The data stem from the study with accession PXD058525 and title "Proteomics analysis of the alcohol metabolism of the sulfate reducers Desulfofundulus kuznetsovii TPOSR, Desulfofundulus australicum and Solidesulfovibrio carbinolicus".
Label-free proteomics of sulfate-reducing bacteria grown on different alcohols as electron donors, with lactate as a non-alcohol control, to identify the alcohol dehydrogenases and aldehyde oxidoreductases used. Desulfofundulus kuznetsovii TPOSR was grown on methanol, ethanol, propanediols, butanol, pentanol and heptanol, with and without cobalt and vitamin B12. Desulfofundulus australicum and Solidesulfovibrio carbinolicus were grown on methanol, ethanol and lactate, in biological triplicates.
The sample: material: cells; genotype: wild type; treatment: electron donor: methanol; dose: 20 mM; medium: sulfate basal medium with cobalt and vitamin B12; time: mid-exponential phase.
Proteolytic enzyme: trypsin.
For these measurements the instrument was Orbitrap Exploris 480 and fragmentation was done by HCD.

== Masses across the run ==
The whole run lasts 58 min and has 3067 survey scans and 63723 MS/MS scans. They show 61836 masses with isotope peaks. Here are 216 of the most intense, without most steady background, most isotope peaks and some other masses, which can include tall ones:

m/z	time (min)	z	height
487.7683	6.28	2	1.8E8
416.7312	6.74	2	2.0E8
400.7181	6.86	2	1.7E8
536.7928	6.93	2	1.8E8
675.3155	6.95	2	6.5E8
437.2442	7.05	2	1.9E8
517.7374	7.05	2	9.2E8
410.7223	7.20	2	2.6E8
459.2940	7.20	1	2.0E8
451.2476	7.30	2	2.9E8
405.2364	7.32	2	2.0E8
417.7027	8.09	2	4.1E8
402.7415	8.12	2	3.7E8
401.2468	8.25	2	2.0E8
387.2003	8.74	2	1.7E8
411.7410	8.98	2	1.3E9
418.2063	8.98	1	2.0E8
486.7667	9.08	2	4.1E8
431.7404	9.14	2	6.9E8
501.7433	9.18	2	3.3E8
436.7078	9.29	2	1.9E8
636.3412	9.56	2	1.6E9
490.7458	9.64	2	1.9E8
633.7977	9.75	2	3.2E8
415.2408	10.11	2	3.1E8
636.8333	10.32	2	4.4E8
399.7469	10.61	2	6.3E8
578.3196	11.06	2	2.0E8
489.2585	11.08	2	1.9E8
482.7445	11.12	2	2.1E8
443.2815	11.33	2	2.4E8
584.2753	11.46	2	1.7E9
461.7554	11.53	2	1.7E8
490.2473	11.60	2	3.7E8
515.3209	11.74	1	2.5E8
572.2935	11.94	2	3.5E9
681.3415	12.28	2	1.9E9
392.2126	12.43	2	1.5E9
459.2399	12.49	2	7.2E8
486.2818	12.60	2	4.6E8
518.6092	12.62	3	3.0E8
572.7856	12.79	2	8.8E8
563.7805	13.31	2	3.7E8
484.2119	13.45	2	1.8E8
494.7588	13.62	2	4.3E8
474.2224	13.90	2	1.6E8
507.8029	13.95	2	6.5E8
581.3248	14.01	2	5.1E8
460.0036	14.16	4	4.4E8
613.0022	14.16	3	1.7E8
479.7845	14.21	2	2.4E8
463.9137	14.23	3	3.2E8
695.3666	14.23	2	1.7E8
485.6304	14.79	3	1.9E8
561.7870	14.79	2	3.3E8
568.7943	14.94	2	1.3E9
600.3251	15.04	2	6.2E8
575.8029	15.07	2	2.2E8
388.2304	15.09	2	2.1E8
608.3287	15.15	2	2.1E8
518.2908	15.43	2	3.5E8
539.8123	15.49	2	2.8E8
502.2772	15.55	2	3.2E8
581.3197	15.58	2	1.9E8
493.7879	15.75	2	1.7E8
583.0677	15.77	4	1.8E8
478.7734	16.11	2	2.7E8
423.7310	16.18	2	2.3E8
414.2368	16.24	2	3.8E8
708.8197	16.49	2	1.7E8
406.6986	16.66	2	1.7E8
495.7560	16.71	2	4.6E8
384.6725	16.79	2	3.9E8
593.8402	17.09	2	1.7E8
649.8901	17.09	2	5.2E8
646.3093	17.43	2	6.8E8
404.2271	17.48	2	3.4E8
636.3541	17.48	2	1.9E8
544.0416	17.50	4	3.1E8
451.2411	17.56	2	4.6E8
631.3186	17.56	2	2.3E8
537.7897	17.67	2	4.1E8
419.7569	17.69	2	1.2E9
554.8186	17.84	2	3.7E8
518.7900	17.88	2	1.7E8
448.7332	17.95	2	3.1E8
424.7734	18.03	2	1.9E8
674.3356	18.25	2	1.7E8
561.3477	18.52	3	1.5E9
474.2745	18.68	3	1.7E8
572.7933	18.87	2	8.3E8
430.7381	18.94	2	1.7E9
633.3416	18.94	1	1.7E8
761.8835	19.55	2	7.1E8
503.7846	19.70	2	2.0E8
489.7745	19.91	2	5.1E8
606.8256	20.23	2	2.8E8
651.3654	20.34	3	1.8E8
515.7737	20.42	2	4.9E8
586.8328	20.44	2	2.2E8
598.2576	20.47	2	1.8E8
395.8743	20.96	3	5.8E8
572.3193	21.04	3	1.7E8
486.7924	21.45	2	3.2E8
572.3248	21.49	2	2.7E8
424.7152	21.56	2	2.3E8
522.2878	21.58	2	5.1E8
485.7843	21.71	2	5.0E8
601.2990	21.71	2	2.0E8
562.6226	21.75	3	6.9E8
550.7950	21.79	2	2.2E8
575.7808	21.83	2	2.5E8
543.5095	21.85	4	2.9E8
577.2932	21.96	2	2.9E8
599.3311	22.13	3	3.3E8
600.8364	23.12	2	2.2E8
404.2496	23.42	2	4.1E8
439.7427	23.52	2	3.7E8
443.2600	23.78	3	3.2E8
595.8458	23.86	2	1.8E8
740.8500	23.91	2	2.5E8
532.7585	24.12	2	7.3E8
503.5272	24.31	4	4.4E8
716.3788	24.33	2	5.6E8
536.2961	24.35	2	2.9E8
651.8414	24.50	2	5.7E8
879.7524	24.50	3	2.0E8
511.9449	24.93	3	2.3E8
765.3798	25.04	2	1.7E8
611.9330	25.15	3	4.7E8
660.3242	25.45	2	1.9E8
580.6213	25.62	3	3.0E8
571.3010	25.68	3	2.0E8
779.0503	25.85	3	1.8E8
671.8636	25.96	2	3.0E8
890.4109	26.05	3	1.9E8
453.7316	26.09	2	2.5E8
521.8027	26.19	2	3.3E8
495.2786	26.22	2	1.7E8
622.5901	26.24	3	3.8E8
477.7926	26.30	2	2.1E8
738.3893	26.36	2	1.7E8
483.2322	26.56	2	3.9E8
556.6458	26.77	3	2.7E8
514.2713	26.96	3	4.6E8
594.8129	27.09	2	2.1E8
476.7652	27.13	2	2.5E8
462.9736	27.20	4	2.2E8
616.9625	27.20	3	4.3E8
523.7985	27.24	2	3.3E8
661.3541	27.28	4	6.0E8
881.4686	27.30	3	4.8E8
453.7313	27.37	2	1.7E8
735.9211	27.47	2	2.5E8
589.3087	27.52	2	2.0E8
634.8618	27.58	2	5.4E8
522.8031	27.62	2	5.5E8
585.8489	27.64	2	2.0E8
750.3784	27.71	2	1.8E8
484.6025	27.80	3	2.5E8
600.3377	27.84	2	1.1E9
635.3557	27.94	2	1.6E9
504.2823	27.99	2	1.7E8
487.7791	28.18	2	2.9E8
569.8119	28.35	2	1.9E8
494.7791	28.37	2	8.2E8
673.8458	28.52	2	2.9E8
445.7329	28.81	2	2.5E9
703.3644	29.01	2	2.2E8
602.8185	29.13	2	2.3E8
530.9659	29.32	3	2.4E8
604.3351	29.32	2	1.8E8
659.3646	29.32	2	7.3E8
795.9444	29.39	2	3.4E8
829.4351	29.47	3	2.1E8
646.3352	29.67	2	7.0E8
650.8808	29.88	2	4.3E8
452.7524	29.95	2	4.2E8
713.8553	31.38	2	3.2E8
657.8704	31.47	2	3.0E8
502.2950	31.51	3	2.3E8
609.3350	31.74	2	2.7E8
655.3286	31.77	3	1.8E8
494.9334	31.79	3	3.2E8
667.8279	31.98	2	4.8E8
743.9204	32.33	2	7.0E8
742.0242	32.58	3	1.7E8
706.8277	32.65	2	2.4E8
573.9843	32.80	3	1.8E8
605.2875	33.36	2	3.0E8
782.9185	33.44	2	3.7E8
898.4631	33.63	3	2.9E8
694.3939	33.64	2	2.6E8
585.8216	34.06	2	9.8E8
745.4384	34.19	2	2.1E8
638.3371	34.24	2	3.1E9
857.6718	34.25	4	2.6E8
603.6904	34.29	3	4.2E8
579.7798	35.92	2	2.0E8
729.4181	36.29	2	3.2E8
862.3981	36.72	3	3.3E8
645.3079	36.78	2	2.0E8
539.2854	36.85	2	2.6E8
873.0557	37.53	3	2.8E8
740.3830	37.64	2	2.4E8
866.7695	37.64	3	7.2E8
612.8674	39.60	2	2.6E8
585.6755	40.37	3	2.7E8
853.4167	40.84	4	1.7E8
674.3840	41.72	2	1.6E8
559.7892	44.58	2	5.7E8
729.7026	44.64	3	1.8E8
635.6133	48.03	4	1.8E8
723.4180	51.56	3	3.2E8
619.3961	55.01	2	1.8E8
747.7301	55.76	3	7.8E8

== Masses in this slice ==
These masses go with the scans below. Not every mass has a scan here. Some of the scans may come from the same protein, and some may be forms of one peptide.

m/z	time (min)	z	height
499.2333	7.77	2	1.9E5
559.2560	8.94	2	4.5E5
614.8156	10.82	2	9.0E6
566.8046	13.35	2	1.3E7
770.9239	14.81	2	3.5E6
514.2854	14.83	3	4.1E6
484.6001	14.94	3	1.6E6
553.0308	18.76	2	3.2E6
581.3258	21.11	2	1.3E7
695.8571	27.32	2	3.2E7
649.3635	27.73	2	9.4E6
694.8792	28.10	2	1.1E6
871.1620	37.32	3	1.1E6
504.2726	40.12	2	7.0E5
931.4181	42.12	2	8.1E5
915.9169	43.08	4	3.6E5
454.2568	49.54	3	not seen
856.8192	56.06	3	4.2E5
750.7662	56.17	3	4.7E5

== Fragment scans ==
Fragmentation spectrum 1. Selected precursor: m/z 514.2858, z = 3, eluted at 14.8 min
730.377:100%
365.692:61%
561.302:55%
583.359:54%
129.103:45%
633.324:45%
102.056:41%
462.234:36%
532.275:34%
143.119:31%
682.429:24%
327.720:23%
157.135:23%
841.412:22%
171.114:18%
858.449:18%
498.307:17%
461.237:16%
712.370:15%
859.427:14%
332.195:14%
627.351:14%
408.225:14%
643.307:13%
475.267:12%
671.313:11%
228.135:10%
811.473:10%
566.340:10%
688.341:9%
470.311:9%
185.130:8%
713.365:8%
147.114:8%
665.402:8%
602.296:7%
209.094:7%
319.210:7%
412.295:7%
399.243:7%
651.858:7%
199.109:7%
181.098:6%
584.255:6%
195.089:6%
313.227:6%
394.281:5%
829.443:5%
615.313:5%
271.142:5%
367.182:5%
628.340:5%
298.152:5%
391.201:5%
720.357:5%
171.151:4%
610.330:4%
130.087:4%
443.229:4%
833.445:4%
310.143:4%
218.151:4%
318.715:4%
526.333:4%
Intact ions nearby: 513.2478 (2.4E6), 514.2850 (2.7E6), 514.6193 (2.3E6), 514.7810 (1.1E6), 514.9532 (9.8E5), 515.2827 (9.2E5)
Fragment ions:
- 147.114: y1 +K
- 218.151: y2 +A
- 332.195: y3 +N
- 461.237: y4 +E
- 532.275: y5 +A
- 633.324: y6 +T
- 730.377: y7 +P
- 365.692: y7^2
- 859.427: y8 +E
- 185.130: b2 +AL
- 313.227: b3 +K
- 412.295: b4 +V
- 526.333: b5 +N
- 583.359: b6 +G
- 682.429: b7 +V
- 811.473: b8 +E
- 129.103: y1-H2O
- 130.087: y1-NH3
- 443.229: y4-H2O
- 615.313: y6-H2O
- 712.370: y7-H2O
- 841.412: y8-H2O
- 394.281: b4-H2O
- 665.402: b7-NH3
- 157.135: a2
- 171.114: int. PT-CO
- 181.098: int. PT-H2O
- 199.109: int. PT
- 271.142: int. VNG
- 102.056: imm(E)
Candidate sequences:
  ALKVNGVEPTAENAK: 99%
Protein: Phosphate-binding protein (C3Y92_03205, A0A4P6HGM9, Solidesulfovibrio carbinolicus)

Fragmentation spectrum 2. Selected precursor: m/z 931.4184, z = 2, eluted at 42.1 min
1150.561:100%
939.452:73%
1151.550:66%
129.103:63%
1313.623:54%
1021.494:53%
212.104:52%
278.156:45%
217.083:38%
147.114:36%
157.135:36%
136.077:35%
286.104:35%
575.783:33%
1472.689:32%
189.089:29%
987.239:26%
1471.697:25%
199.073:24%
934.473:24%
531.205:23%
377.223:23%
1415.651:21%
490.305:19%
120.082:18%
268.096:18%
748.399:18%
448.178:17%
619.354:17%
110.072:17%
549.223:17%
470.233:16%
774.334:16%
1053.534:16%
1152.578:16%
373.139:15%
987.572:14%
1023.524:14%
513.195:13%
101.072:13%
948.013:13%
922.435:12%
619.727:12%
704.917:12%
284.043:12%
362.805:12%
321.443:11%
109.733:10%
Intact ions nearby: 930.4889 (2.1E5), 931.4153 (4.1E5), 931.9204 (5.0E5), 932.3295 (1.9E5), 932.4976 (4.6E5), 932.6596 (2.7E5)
Fragment ions:
- 147.114: y1 +K
- 278.156: y2 +M
- 377.223: y3 +V
- 490.305: y4 +L
- 619.354: y5 +E
- 748.399: y6 +E
- 934.473: y7 +W
- 1021.494: y8 +S
- 1150.561: y9 +E
- 575.783: y9^2
- 1313.623: y10 +Y
- 1471.697: y12 +GT
- 217.083: b2 +DT
- 448.178: b5 +SSG
- 549.223: b6 +T
- 129.103: y1-H2O
- 199.073: b2-H2O
- 286.104: b3-H2O
- 373.139: b4-H2O
- 531.205: b6-H2O
- 189.089: a2
- 136.077: imm(Y)
- 1472.689: y12 13C
Candidate sequences:
  DTSSGTYESWEELVMK: 99%
Protein: Phosphate-binding protein (C3Y92_03205, A0A4P6HGM9, Solidesulfovibrio carbinolicus)

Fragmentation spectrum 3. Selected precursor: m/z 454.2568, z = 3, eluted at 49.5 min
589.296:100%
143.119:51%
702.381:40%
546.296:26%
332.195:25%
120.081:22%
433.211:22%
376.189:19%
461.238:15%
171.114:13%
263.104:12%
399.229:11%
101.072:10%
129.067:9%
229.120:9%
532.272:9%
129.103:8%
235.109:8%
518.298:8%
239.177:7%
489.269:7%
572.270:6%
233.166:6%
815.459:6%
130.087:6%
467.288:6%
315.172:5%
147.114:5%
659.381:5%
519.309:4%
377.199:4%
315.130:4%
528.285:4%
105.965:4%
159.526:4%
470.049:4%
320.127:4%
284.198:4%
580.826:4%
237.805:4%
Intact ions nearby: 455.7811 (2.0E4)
Fragment ions:
- 147.114: y1 +K
- 332.195: y3 +GQ
- 461.238: y4 +E
- 532.272: y5 +A
- 589.296: y6 +G
- 702.381: y7 +L
- 815.459: y8 +L
- 171.114: b2 +GL
- 284.198: b3 +I
- 399.229: b4 +D
- 546.296: b5 +F
- 659.381: b6 +L
- 129.103: y1-H2O
- 130.087: y1-NH3
- 315.172: y3-NH3
- 572.270: y6-NH3
- 528.285: b5-H2O
- 143.119: a2
- 518.298: a5
- 129.067: int. GA
- 229.120: int. ID
- 235.109: int. DF-CO
- 263.104: int. DF
- 315.130: int. EGQ
- 376.189: int. IDF
- 101.072: imm(Q)
- 120.081: imm(F)
Candidate sequences:
  GLIDFLLGAEGQK: 99%
Protein: Phosphate-binding protein (C3Y92_03205, A0A4P6HGM9, Solidesulfovibrio carbinolicus)

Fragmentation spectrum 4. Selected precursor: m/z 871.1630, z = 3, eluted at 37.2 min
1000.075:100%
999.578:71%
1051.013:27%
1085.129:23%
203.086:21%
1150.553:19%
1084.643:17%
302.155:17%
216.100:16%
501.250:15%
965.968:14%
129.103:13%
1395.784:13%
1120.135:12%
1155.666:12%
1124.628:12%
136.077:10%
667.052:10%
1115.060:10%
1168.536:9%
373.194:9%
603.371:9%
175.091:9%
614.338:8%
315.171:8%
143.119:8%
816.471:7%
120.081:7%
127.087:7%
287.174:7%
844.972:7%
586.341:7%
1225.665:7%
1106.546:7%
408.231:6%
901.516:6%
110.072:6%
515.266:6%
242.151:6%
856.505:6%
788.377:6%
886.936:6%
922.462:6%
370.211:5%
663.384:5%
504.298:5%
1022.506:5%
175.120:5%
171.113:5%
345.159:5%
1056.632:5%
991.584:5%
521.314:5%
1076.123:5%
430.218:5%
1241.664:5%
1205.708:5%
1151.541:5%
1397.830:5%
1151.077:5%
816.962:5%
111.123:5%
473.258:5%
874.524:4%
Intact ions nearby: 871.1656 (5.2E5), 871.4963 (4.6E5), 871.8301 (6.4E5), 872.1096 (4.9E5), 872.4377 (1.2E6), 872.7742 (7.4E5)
Fragment ions:
- 408.231: y4
- 521.314: y5 +L
- 663.384: y7 +AA
- 1124.628: y11
- 1225.665: y12 +T
- 1395.784: y14 +GL
- 816.471: y16^2 +HV
- 844.972: y17^2 +G
- 901.516: y18^2 +L
- 999.578: y20^2 +PV
- 1084.643: y22^2 +GI
- 1120.135: y23^2 +A
- 1155.666: y24^2 +A
- 203.086: b2 +AM
- 302.155: b3 +V
- 373.194: b4 +A
- 501.250: b6 +AG
- 614.338: b7 +I
- 129.103: y1-H2O
- 1076.123: y22-NH3^2
- 175.091: a2
- 473.258: a6
- 586.341: a7
- 242.151: int. VAA
- 504.298: int. PVLGH
- 110.072: imm(H)
- 120.081: imm(F)
- 1000.075: y20^2 13C
Candidate sequences:
  AMVAAGIPVLGHVGLTPQHVAALGGFK: 99%
Protein: 3-methyl-2-oxobutanoate hydroxymethyltransferase (panB, A0A4P6HP52, Solidesulfovibrio carbinolicus)

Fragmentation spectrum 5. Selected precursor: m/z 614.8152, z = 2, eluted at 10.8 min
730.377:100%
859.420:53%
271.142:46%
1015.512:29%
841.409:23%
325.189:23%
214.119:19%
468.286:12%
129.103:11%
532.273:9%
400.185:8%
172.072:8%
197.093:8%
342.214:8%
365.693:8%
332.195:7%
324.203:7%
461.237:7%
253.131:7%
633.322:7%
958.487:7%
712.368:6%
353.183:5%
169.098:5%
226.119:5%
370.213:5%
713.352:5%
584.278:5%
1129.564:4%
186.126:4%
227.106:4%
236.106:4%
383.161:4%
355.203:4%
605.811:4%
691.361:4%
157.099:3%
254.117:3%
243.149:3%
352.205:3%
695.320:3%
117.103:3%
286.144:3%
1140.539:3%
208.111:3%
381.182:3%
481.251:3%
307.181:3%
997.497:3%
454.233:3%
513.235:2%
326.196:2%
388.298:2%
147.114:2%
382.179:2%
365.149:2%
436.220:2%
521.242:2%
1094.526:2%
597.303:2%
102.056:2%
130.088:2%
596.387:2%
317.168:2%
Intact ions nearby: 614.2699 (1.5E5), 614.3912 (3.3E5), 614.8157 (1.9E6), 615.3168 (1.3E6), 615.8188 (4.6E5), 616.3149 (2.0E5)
Relative to scan 1, the neutral mass is about 312.22 Da lighter. Recurring here: that scan's y1, y3, y4, y5, y6, y7, y7^2 and y8. Moved by the same mass: that scan's b5 to 214.119 (b2 here), b6 to 271.142 (b3 here), b7 to 370.213 (b4 here).
Fragment ions:
- 147.114: y1 +K
- 332.195: y3 +NA
- 461.237: y4 +E
- 532.273: y5 +A
- 633.322: y6 +T
- 317.168: y6^2
- 730.377: y7 +P
- 365.693: y7^2
- 859.420: y8 +E
- 958.487: y9 +V
- 1015.512: y10 +G
- 1129.564: y11 +N
- 214.119: b2 +VN
- 271.142: b3 +G
- 370.213: b4 +V
- 129.103: y1-H2O
- 130.088: y1-NH3
- 712.368: y7-H2O
- 713.352: y7-NH3
- 841.409: y8-H2O
- 997.497: y10-H2O
- 197.093: b2-NH3
- 253.131: b3-H2O
- 254.117: b3-NH3
- 352.205: b4-H2O
- 353.183: b4-NH3
- 481.251: b5-H2O
- 186.126: a2
- 243.149: a3
- 342.214: a4
- 605.811: parent-H2O^2
- 157.099: int. GV
- 172.072: int. NG
- 227.106: int. EP
- 400.185: int. NGVE
- 513.235: int. PTAEN
- 102.056: imm(E)
Candidate sequences:
  VNGVEPTAENAK: 99%
Protein: Phosphate-binding protein (C3Y92_03205, A0A4P6HGM9, Solidesulfovibrio carbinolicus)

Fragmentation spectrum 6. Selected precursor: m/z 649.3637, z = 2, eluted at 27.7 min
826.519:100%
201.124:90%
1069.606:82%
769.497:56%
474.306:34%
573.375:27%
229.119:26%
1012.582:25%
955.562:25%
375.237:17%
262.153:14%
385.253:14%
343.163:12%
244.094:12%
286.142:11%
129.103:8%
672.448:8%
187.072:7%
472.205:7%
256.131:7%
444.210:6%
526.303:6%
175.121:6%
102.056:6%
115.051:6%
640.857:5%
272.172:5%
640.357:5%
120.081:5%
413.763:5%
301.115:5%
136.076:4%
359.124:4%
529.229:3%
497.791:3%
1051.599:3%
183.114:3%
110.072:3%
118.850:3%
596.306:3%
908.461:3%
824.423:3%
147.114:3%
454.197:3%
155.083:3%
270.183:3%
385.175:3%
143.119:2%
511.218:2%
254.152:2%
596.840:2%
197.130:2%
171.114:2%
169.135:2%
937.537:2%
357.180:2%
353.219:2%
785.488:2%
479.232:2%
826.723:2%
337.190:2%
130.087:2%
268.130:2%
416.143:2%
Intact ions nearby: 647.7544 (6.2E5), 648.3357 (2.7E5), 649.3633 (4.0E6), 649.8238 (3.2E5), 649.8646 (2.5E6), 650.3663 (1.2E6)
Fragment ions:
- 175.121: y1 +R
- 262.153: y2 +S
- 375.237: y3 +I
- 474.306: y4 +V
- 573.375: y5 +V
- 672.448: y6 +V
- 769.497: y7 +P
- 385.253: y7^2
- 826.519: y8 +G
- 413.763: y8^2
- 955.562: y9 +E
- 1012.582: y10 +G
- 1069.606: y11 +G
- 229.119: b2 +DL
- 286.142: b3 +G
- 343.163: b4 +G
- 472.205: b5 +E
- 529.229: b6 +G
- 824.423: b9 +PVV
- 497.791: y10-H2O^2
- 1051.599: y11-H2O
- 526.303: y11-H2O^2
- 268.130: b3-H2O
- 454.197: b5-H2O
- 511.218: b6-H2O
- 201.124: a2
- 444.210: a5
- 640.357: parent-H2O^2
- 115.051: int. GG
- 143.119: int. LG-CO
- 155.083: int. GP
- 169.135: int. PV-CO
- 171.114: int. LG
- 187.072: int. GE
- 197.130: int. PV
- 244.094: int. GGE
- 254.152: int. GPV
- 301.115: int. GGEG
- 353.219: int. GPVV
- 357.180: int. LGGE
- 102.056: imm(E)
- 640.857: parent-H2O^2 13C
Candidate sequences:
  DLGGEGPVVVISR: 99%
Protein: Phosphate-binding protein (C3Y92_03205, A0A4P6HGM9, Solidesulfovibrio carbinolicus)

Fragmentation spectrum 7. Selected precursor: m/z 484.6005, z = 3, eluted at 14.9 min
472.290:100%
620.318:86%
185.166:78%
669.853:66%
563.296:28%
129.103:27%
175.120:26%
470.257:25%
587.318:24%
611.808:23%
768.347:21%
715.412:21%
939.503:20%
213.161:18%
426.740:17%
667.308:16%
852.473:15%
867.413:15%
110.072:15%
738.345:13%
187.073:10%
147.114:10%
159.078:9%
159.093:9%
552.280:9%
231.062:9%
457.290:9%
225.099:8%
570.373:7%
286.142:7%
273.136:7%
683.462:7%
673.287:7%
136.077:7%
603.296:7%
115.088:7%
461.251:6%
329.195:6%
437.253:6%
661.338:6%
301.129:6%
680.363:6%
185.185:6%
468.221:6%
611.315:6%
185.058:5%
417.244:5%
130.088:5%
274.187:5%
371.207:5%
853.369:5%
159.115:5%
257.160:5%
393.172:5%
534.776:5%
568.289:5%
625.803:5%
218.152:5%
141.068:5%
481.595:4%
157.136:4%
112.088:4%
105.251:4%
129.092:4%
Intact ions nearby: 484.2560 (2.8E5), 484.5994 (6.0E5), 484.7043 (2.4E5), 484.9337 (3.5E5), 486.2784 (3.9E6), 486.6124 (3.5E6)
Fragment ions:
- 175.120: y1 +R
- 274.187: y2 +V
- 472.290: y4 +PT
- 587.318: y5 +D
- 715.412: y6 +K
- 852.473: y7 +H
- 426.740: y7^2
- 939.503: y8 +S
- 470.257: y8^2
- 563.296: y9^2 +W
- 620.318: y10^2 +N
- 669.853: y11^2 +V
- 213.161: b2 +IV
- 257.160: y2-NH3
- 461.251: y8-H2O^2
- 611.315: y10-H2O^2
- 611.808: y10-NH3^2
- 661.338: y11-NH3^2
- 185.166: a2
- 225.099: int. SH
- 273.136: int. NW-CO
- 301.129: int. NW
- 468.221: int. SHKD
- 110.072: imm(H)
- 112.088: imm(R-NH3)
- 159.093: imm(W)
Candidate sequences:
  IVNWSHKDPTVR: 99%
Protein: Mechanosensitive ion channel protein (C3Y92_04125, A0A4P6HH79, Solidesulfovibrio carbinolicus)

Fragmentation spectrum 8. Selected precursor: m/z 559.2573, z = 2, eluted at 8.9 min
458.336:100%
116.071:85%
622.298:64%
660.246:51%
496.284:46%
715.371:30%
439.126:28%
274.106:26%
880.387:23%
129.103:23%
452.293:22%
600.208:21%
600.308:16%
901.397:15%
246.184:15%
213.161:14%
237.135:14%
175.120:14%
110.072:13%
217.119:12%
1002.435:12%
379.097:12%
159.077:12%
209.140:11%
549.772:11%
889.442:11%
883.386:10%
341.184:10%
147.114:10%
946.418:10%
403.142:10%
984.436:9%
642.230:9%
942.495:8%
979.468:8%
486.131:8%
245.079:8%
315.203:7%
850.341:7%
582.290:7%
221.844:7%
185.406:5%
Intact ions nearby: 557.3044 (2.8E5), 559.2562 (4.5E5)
Fragment ions:
- 116.071: y1 +P
- 217.119: y2 +T
- 715.371: y7
- 159.077: b2 +TG
- 274.106: b3 +D
- 403.142: b4 +E
- 901.397: b9
- 1002.435: b10 +T
- 600.308: y6-H2O
- 883.386: b9-H2O
- 984.436: b10-H2O
- 341.184: int. PDK
Candidate sequences:
  TGDEPDKGTTP: 99%
Protein: Mechanosensitive ion channel protein (C3Y92_04125, A0A4P6HH79, Solidesulfovibrio carbinolicus)

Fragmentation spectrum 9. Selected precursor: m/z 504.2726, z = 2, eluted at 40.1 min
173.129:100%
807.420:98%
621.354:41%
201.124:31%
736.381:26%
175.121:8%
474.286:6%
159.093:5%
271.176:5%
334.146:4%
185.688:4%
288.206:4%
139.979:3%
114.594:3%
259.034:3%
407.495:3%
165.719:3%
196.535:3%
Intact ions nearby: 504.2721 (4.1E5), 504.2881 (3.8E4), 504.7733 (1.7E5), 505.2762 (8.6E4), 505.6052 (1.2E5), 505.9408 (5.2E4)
Fragment ions:
- 175.121: y1 +R
- 288.206: y2 +I
- 474.286: y3 +W
- 621.354: y4 +F
- 736.381: y5 +D
- 807.420: y6 +A
- 201.124: b2 +SL
- 271.176: y2-NH3
- 173.129: a2
- 159.093: imm(W)
Candidate sequences:
  SLADFWIR: 99%
Protein: Uncharacterized protein (C3Y92_13890, A0A4P6HM17, Solidesulfovibrio carbinolicus)

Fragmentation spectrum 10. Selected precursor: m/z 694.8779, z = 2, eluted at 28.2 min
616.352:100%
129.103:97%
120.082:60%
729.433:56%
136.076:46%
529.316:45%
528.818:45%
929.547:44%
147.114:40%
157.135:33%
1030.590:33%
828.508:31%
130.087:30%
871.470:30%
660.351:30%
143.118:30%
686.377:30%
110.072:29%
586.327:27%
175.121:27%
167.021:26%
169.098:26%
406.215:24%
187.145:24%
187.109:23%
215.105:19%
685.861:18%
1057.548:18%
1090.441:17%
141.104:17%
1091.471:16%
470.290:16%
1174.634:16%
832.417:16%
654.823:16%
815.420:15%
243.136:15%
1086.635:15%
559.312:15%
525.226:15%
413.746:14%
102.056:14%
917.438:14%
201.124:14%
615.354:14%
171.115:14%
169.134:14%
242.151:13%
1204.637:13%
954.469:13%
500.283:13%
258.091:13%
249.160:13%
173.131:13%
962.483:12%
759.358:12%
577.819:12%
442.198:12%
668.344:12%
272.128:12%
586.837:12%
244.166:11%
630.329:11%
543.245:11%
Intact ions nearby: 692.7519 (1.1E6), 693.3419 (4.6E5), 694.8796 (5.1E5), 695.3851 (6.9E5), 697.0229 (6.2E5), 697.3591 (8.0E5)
Fragment ions:
- 147.114: y1 +K
- 406.215: y3 +MQ
- 616.352: y5 +PI
- 729.433: y6 +L
- 828.508: y7 +V
- 929.547: y8 +T
- 1030.590: y9 +T
- 559.312: y10^2 +S
- 1174.634: y11 +G
- 215.105: b2 +VD
- 272.128: b3 +G
- 129.103: y1-H2O
- 130.087: y1-NH3
- 442.198: b5-H2O
- 543.245: b6-H2O
- 187.109: a2
- 685.861: parent-H2O^2
- 686.377: parent-NH3^2
Candidate sequences:
  VDGSTTVLPIMQK: 99%
Protein: Phosphate-binding protein (C3Y92_03205, A0A4P6HGM9, Solidesulfovibrio carbinolicus)

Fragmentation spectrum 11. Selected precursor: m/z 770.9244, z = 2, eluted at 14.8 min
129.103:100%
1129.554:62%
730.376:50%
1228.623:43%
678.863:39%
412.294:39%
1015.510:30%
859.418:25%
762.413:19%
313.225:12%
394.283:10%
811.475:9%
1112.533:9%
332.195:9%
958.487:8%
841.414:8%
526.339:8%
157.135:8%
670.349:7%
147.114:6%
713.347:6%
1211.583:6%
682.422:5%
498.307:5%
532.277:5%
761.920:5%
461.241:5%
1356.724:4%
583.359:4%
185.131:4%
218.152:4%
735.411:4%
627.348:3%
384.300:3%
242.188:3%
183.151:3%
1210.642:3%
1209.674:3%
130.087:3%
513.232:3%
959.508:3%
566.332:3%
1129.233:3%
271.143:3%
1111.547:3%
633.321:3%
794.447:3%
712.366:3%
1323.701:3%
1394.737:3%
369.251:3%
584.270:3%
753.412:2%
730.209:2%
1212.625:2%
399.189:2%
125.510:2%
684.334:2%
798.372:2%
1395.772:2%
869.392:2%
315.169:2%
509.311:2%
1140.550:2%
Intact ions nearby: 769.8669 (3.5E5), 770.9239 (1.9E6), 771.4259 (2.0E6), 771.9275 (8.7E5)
The same neutral mass as scan 1, at another charge and at about the same time. Shared peaks include scan 1's y1, y2, y3, y4, y5, y6, y7 and y8.
Fragment ions:
- 147.114: y1 +K
- 218.152: y2 +A
- 332.195: y3 +N
- 461.241: y4 +E
- 532.277: y5 +A
- 633.321: y6 +T
- 730.376: y7 +P
- 859.418: y8 +E
- 958.487: y9 +V
- 1015.510: y10 +G
- 1129.554: y11 +N
- 1228.623: y12 +V
- 1356.724: y13 +K
- 678.863: y13^2
- 735.411: y14^2 +L
- 185.131: b2 +AL
- 313.225: b3 +K
- 412.294: b4 +V
- 526.339: b5 +N
- 583.359: b6 +G
- 682.422: b7 +V
- 811.475: b8 +E
- 1323.701: b13
- 1394.737: b14 +A
- 129.103: y1-H2O
- 130.087: y1-NH3
- 315.169: y3-NH3
- 712.366: y7-H2O
- 713.347: y7-NH3
- 841.414: y8-H2O
- 1111.547: y11-H2O
- 1112.533: y11-NH3
- 1211.583: y12-NH3
- 670.349: y13-NH3^2
- 394.283: b4-H2O
- 509.311: b5-NH3
- 566.332: b6-NH3
- 794.447: b8-NH3
- 157.135: a2
- 384.300: a4
- 761.920: parent-H2O^2
- 762.413: parent-NH3^2
- 242.188: int. LK
- 271.143: int. VNG
- 399.189: int. EPTA
- 513.232: int. PTAEN
- 584.270: int. PTAENA
Candidate sequences:
  ALKVNGVEPTAENAK: 99%
Protein: Phosphate-binding protein (C3Y92_03205, A0A4P6HGM9, Solidesulfovibrio carbinolicus)

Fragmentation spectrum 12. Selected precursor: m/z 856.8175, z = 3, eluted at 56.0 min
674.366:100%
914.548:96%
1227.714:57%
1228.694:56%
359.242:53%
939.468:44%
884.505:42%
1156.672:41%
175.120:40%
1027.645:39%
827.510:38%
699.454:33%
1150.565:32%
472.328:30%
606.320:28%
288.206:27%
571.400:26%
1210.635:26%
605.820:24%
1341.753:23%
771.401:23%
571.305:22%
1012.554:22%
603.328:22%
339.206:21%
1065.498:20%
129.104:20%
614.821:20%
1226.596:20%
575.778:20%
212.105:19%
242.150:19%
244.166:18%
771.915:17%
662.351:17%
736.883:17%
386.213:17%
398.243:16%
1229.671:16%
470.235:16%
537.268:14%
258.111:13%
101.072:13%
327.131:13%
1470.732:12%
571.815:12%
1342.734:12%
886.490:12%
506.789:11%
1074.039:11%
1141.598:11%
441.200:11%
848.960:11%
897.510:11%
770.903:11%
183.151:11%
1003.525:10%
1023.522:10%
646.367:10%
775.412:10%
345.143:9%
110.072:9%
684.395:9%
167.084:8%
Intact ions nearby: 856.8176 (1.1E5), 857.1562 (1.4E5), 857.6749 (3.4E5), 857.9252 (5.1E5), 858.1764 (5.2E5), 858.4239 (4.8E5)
Fragment ions:
- 175.120: y1 +R
- 288.206: y2 +L
- 359.242: y3 +A
- 472.328: y4 +L
- 571.400: y5 +V
- 699.454: y6 +Q
- 827.510: y7 +Q
- 914.548: y8 +S
- 1027.645: y9 +L
- 1156.672: y10 +E
- 1227.714: y11 +A
- 603.328: b5
- 674.366: b6 +A
- 386.213: b7^2 +P
- 884.505: b8 +I
- 1012.554: b9 +Q
- 506.789: b9^2
- 1141.598: b10 +E
- 571.305: b10^2
- 614.821: b11^2 +S
- 771.401: b14^2 +IAE
- 897.510: y8-NH3
- 1210.635: b11-H2O
- 605.820: b11-H2O^2
- 606.320: b11-NH3^2
- 662.351: b12-H2O^2
- 646.367: a6
- 242.150: int. IQ
- 258.111: int. QE
- 327.131: int. QES-H2O
- 339.206: int. PIQ
- 345.143: int. QES
- 101.072: imm(Q)
Candidate sequences:
  FRDALAPIQESIAELSQQVLALR: 99%
Protein: Mechanosensitive ion channel protein (C3Y92_04125, A0A4P6HH79, Solidesulfovibrio carbinolicus)

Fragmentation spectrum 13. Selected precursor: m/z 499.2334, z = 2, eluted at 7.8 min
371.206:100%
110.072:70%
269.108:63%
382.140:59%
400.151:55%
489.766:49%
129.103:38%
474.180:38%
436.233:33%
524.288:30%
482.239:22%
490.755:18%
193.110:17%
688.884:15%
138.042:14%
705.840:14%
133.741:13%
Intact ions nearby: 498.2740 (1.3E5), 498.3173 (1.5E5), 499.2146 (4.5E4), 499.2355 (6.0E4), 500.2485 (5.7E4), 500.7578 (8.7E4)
Fragment ions: no ion series assigned
Candidate sequences: no reliable match

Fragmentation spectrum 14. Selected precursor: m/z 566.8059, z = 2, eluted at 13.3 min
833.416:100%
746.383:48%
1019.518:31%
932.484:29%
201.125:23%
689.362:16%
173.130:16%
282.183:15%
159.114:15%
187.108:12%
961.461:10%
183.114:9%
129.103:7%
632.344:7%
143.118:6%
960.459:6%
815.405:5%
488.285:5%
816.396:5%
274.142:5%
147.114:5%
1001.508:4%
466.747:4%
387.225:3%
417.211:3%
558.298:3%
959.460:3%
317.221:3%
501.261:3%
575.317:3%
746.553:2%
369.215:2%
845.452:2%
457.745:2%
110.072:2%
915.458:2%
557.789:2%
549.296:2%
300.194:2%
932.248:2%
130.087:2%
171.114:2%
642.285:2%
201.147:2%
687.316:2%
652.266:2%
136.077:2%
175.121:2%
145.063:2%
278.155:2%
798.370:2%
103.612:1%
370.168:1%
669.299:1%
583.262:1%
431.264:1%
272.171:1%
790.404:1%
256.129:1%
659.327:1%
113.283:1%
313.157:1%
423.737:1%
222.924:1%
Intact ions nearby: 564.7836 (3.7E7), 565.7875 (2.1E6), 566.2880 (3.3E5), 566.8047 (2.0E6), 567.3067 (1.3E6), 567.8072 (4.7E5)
Fragment ions:
- 147.114: y1 +K
- 317.221: y3 +GI
- 431.264: y4 +N
- 488.285: y5 +G
- 575.317: y6 +S
- 632.344: y7 +G
- 689.362: y8 +G
- 746.383: y9 +G
- 833.416: y10 +S
- 417.211: y10^2
- 932.484: y11 +V
- 466.747: y11^2
- 1019.518: y12 +S
- 201.125: b2 +IS
- 300.194: b3 +V
- 387.225: b4 +S
- 558.298: b7 +GGG
- 816.396: b10 +SGN
- 129.103: y1-H2O
- 130.087: y1-NH3
- 815.405: y10-H2O
- 915.458: y11-NH3
- 457.745: y11-H2O^2
- 1001.508: y12-H2O
- 183.114: b2-H2O
- 282.183: b3-H2O
- 369.215: b4-H2O
- 173.130: a2
- 143.118: int. GI-CO
- 145.063: int. SG
- 159.114: int. SV-CO
- 171.114: int. GI
- 187.108: int. SV
- 256.129: int. SVS-H2O
- 274.142: int. SVS
Candidate sequences:
  ISVSGGGSGNGIK: 99%
Protein: Phosphate-binding protein (C3Y92_03205, A0A4P6HGM9, Solidesulfovibrio carbinolicus)

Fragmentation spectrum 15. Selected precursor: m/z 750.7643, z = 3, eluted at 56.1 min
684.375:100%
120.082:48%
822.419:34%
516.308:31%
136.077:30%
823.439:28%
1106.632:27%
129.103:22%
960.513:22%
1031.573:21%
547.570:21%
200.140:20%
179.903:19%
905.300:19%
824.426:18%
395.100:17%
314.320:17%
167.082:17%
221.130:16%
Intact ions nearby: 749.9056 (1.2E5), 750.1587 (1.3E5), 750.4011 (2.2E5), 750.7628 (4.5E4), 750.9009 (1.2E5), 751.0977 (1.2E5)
Fragment ions: no ion series assigned
Candidate sequences: unassigned

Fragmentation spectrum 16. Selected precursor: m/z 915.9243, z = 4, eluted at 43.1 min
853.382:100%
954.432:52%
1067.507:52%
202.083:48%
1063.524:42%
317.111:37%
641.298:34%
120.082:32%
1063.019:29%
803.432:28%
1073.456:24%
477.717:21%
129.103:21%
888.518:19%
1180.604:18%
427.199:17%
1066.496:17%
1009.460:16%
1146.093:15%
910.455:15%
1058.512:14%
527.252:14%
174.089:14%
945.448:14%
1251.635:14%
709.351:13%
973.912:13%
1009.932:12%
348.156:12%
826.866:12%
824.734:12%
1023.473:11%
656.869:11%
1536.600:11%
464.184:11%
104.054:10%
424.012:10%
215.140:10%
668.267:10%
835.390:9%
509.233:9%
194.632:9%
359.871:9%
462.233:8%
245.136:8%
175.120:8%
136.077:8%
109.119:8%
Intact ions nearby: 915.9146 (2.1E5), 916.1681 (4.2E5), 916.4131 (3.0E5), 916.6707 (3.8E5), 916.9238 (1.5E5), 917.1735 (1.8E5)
Fragment ions:
- 527.252: y5
- 641.298: y7 +GG
- 853.382: y9 +PD
- 427.199: y9^2
- 954.432: y10 +T
- 477.717: y10^2
- 1067.507: y11 +L
- 1180.604: y12 +L
- 1251.635: y13 +A
- 1063.019: y21^2
- 1066.496: y31^3
- 202.083: b2 +NS
- 317.111: b3 +D
- 464.184: b4 +F
- 1536.600: b14
- 174.089: a2
- 215.140: int. LT
- 348.156: int. AFE
- 104.054: imm(M)
- 120.082: imm(F)
- 1063.524: y21^2 13C
Candidate sequences:
  NSDFPGEEHSFSMAPEAQTAFEALLTPDGGAKDGH: 90%
Protein: 3-methyl-2-oxobutanoate hydroxymethyltransferase (panB, A0A4P6HP52, Solidesulfovibrio carbinolicus)

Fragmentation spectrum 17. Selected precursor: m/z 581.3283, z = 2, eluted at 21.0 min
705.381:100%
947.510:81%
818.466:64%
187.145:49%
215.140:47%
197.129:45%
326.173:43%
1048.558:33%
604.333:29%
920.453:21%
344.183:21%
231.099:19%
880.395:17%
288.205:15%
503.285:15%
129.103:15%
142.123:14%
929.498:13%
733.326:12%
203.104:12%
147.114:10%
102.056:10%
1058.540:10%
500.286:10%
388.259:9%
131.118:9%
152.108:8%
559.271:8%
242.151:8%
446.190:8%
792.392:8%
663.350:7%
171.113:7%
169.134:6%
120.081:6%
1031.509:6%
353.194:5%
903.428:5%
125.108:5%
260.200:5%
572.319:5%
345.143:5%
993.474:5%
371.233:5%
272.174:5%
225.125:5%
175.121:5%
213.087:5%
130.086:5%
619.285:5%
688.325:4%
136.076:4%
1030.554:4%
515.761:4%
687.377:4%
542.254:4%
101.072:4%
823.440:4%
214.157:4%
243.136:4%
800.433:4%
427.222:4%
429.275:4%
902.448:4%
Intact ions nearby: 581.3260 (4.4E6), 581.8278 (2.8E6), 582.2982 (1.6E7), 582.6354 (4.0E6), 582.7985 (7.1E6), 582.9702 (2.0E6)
Fragment ions:
- 147.114: y1 +K
- 260.200: y2 +L
- 388.259: y3 +Q
- 503.285: y4 +D
- 604.333: y5 +T
- 705.381: y6 +T
- 353.194: y6^2
- 818.466: y7 +I
- 947.510: y8 +E
- 1048.558: y9 +T
- 215.140: b2 +LT
- 344.183: b3 +E
- 902.448: b8
- 129.103: y1-H2O
- 130.086: y1-NH3
- 371.233: y3-NH3
- 687.377: y6-H2O
- 929.498: y8-H2O
- 1030.554: y9-H2O
- 197.129: b2-H2O
- 326.173: b3-H2O
- 187.145: a2
- 572.319: parent-H2O^2
- 203.104: int. TT
- 213.087: int. TE-H2O
- 225.125: int. EI-H2O
- 231.099: int. TE
- 243.136: int. EI
- 345.143: int. TDQ
- 446.190: int. TTDQ
- 101.072: imm(Q)
- 102.056: imm(E)
Candidate sequences:
  LTEITTDQLK: 99%
Protein: Phosphate-binding protein (C3Y92_03205, A0A4P6HGM9, Solidesulfovibrio carbinolicus)
Probable co-eluting peptide: LQQEYPDLR, charge 2, m/z 581.30; its peaks: y1 175.121, b2 242.151, y2 288.205, y4 500.286, y5 663.350, y6 792.392, y7 920.453

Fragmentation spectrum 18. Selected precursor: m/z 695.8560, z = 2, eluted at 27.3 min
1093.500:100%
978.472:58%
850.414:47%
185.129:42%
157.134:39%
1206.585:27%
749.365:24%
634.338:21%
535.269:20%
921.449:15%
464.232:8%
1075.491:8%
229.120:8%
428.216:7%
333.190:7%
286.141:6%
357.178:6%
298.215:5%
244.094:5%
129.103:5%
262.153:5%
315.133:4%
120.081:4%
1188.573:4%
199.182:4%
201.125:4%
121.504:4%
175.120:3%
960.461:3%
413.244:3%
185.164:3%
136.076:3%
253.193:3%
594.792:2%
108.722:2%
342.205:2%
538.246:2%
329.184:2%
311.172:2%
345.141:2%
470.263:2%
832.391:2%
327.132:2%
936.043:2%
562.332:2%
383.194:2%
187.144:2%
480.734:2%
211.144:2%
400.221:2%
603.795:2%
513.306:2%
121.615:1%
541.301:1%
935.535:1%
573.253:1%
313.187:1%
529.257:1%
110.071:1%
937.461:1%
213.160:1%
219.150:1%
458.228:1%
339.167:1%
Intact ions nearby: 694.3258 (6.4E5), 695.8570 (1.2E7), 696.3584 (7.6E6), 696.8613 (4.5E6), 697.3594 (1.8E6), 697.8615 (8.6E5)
Fragment ions:
- 175.120: y1 +R
- 262.153: y2 +S
- 333.190: y3 +A
- 464.232: y4 +M
- 535.269: y5 +A
- 634.338: y6 +V
- 749.365: y7 +D
- 850.414: y8 +T
- 921.449: y9 +A
- 978.472: y10 +G
- 1093.500: y11 +D
- 1206.585: y12 +I
- 603.795: y12^2
- 185.129: b2 +AL
- 298.215: b3 +I
- 413.244: b4 +D
- 470.263: b5 +G
- 541.301: b6 +A
- 960.461: y10-H2O
- 480.734: y10-H2O^2
- 1075.491: y11-H2O
- 538.246: y11-H2O^2
- 1188.573: y12-H2O
- 594.792: y12-H2O^2
- 157.134: a2
- 513.306: a6
- 201.125: int. ID-CO
- 229.120: int. ID
- 244.094: int. DGA
- 286.141: int. IDG
- 342.205: int. LID
- 345.141: int. DGAT
- 357.178: int. IDGA
Candidate sequences:
  ALIDGATDVAMASR: 99%
Protein: Phosphate-binding protein (C3Y92_03205, A0A4P6HGM9, Solidesulfovibrio carbinolicus)

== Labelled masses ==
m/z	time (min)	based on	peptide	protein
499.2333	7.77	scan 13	unassigned	-
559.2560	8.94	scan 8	TGDEPDKGTTP	Mechanosensitive ion channel protein (A0A4P6HH79)
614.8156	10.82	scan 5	VNGVEPTAENAK	Phosphate-binding protein (A0A4P6HGM9)
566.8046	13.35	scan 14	ISVSGGGSGNGIK	Phosphate-binding protein (A0A4P6HGM9)
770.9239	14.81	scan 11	ALKVNGVEPTAENAK	Phosphate-binding protein (A0A4P6HGM9)
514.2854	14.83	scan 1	ALKVNGVEPTAENAK	Phosphate-binding protein (A0A4P6HGM9)
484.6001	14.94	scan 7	IVNWSHKDPTVR	Mechanosensitive ion channel protein (A0A4P6HH79)
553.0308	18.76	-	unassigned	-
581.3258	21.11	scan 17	LTEITTDQLK	Phosphate-binding protein (A0A4P6HGM9)
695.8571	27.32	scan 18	ALIDGATDVAMASR	Phosphate-binding protein (A0A4P6HGM9)
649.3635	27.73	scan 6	DLGGEGPVVVISR	Phosphate-binding protein (A0A4P6HGM9)
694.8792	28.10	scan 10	VDGSTTVLPIMQK	Phosphate-binding protein (A0A4P6HGM9)
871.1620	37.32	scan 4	AMVAAGIPVLGHVGLTPQHVAALGGFK	panB
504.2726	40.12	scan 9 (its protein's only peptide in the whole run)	SLADFWIR	Uncharacterized protein (A0A4P6HM17) (rests on one peptide)
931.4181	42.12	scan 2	DTSSGTYESWEELVMK	Phosphate-binding protein (A0A4P6HGM9)
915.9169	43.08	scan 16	NSDFPGEEHSFSMAPEAQTAFEALLTPDGGAKDGH	panB
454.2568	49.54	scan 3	GLIDFLLGAEGQK	Phosphate-binding protein (A0A4P6HGM9)
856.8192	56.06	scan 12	FRDALAPIQESIAELSQQVLALR	Mechanosensitive ion channel protein (A0A4P6HH79)
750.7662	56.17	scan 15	unassigned	-

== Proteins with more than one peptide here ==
- Scans 1, 2, 3, 5, 6, 10, 11, 14, 17 and 18: 9 peptides of Phosphate-binding protein (C3Y92_03205, A0A4P6HGM9, Solidesulfovibrio carbinolicus). These scans cover residues 26-38, 52-78, 115-124, 136-164, 206-220 and 244-256 of its 267 residues.
- Scans 4 and 16: 2 peptides of 3-methyl-2-oxobutanoate hydroxymethyltransferase (panB, A0A4P6HP52, Solidesulfovibrio carbinolicus). These scans cover residues 126-152 and 254-288 of its 288 residues.
- Scans 7, 8 and 12: 3 peptides of Mechanosensitive ion channel protein (C3Y92_04125, A0A4P6HH79, Solidesulfovibrio carbinolicus). These scans cover residues 148-170, 662-673 and 808-818 of its 818 residues.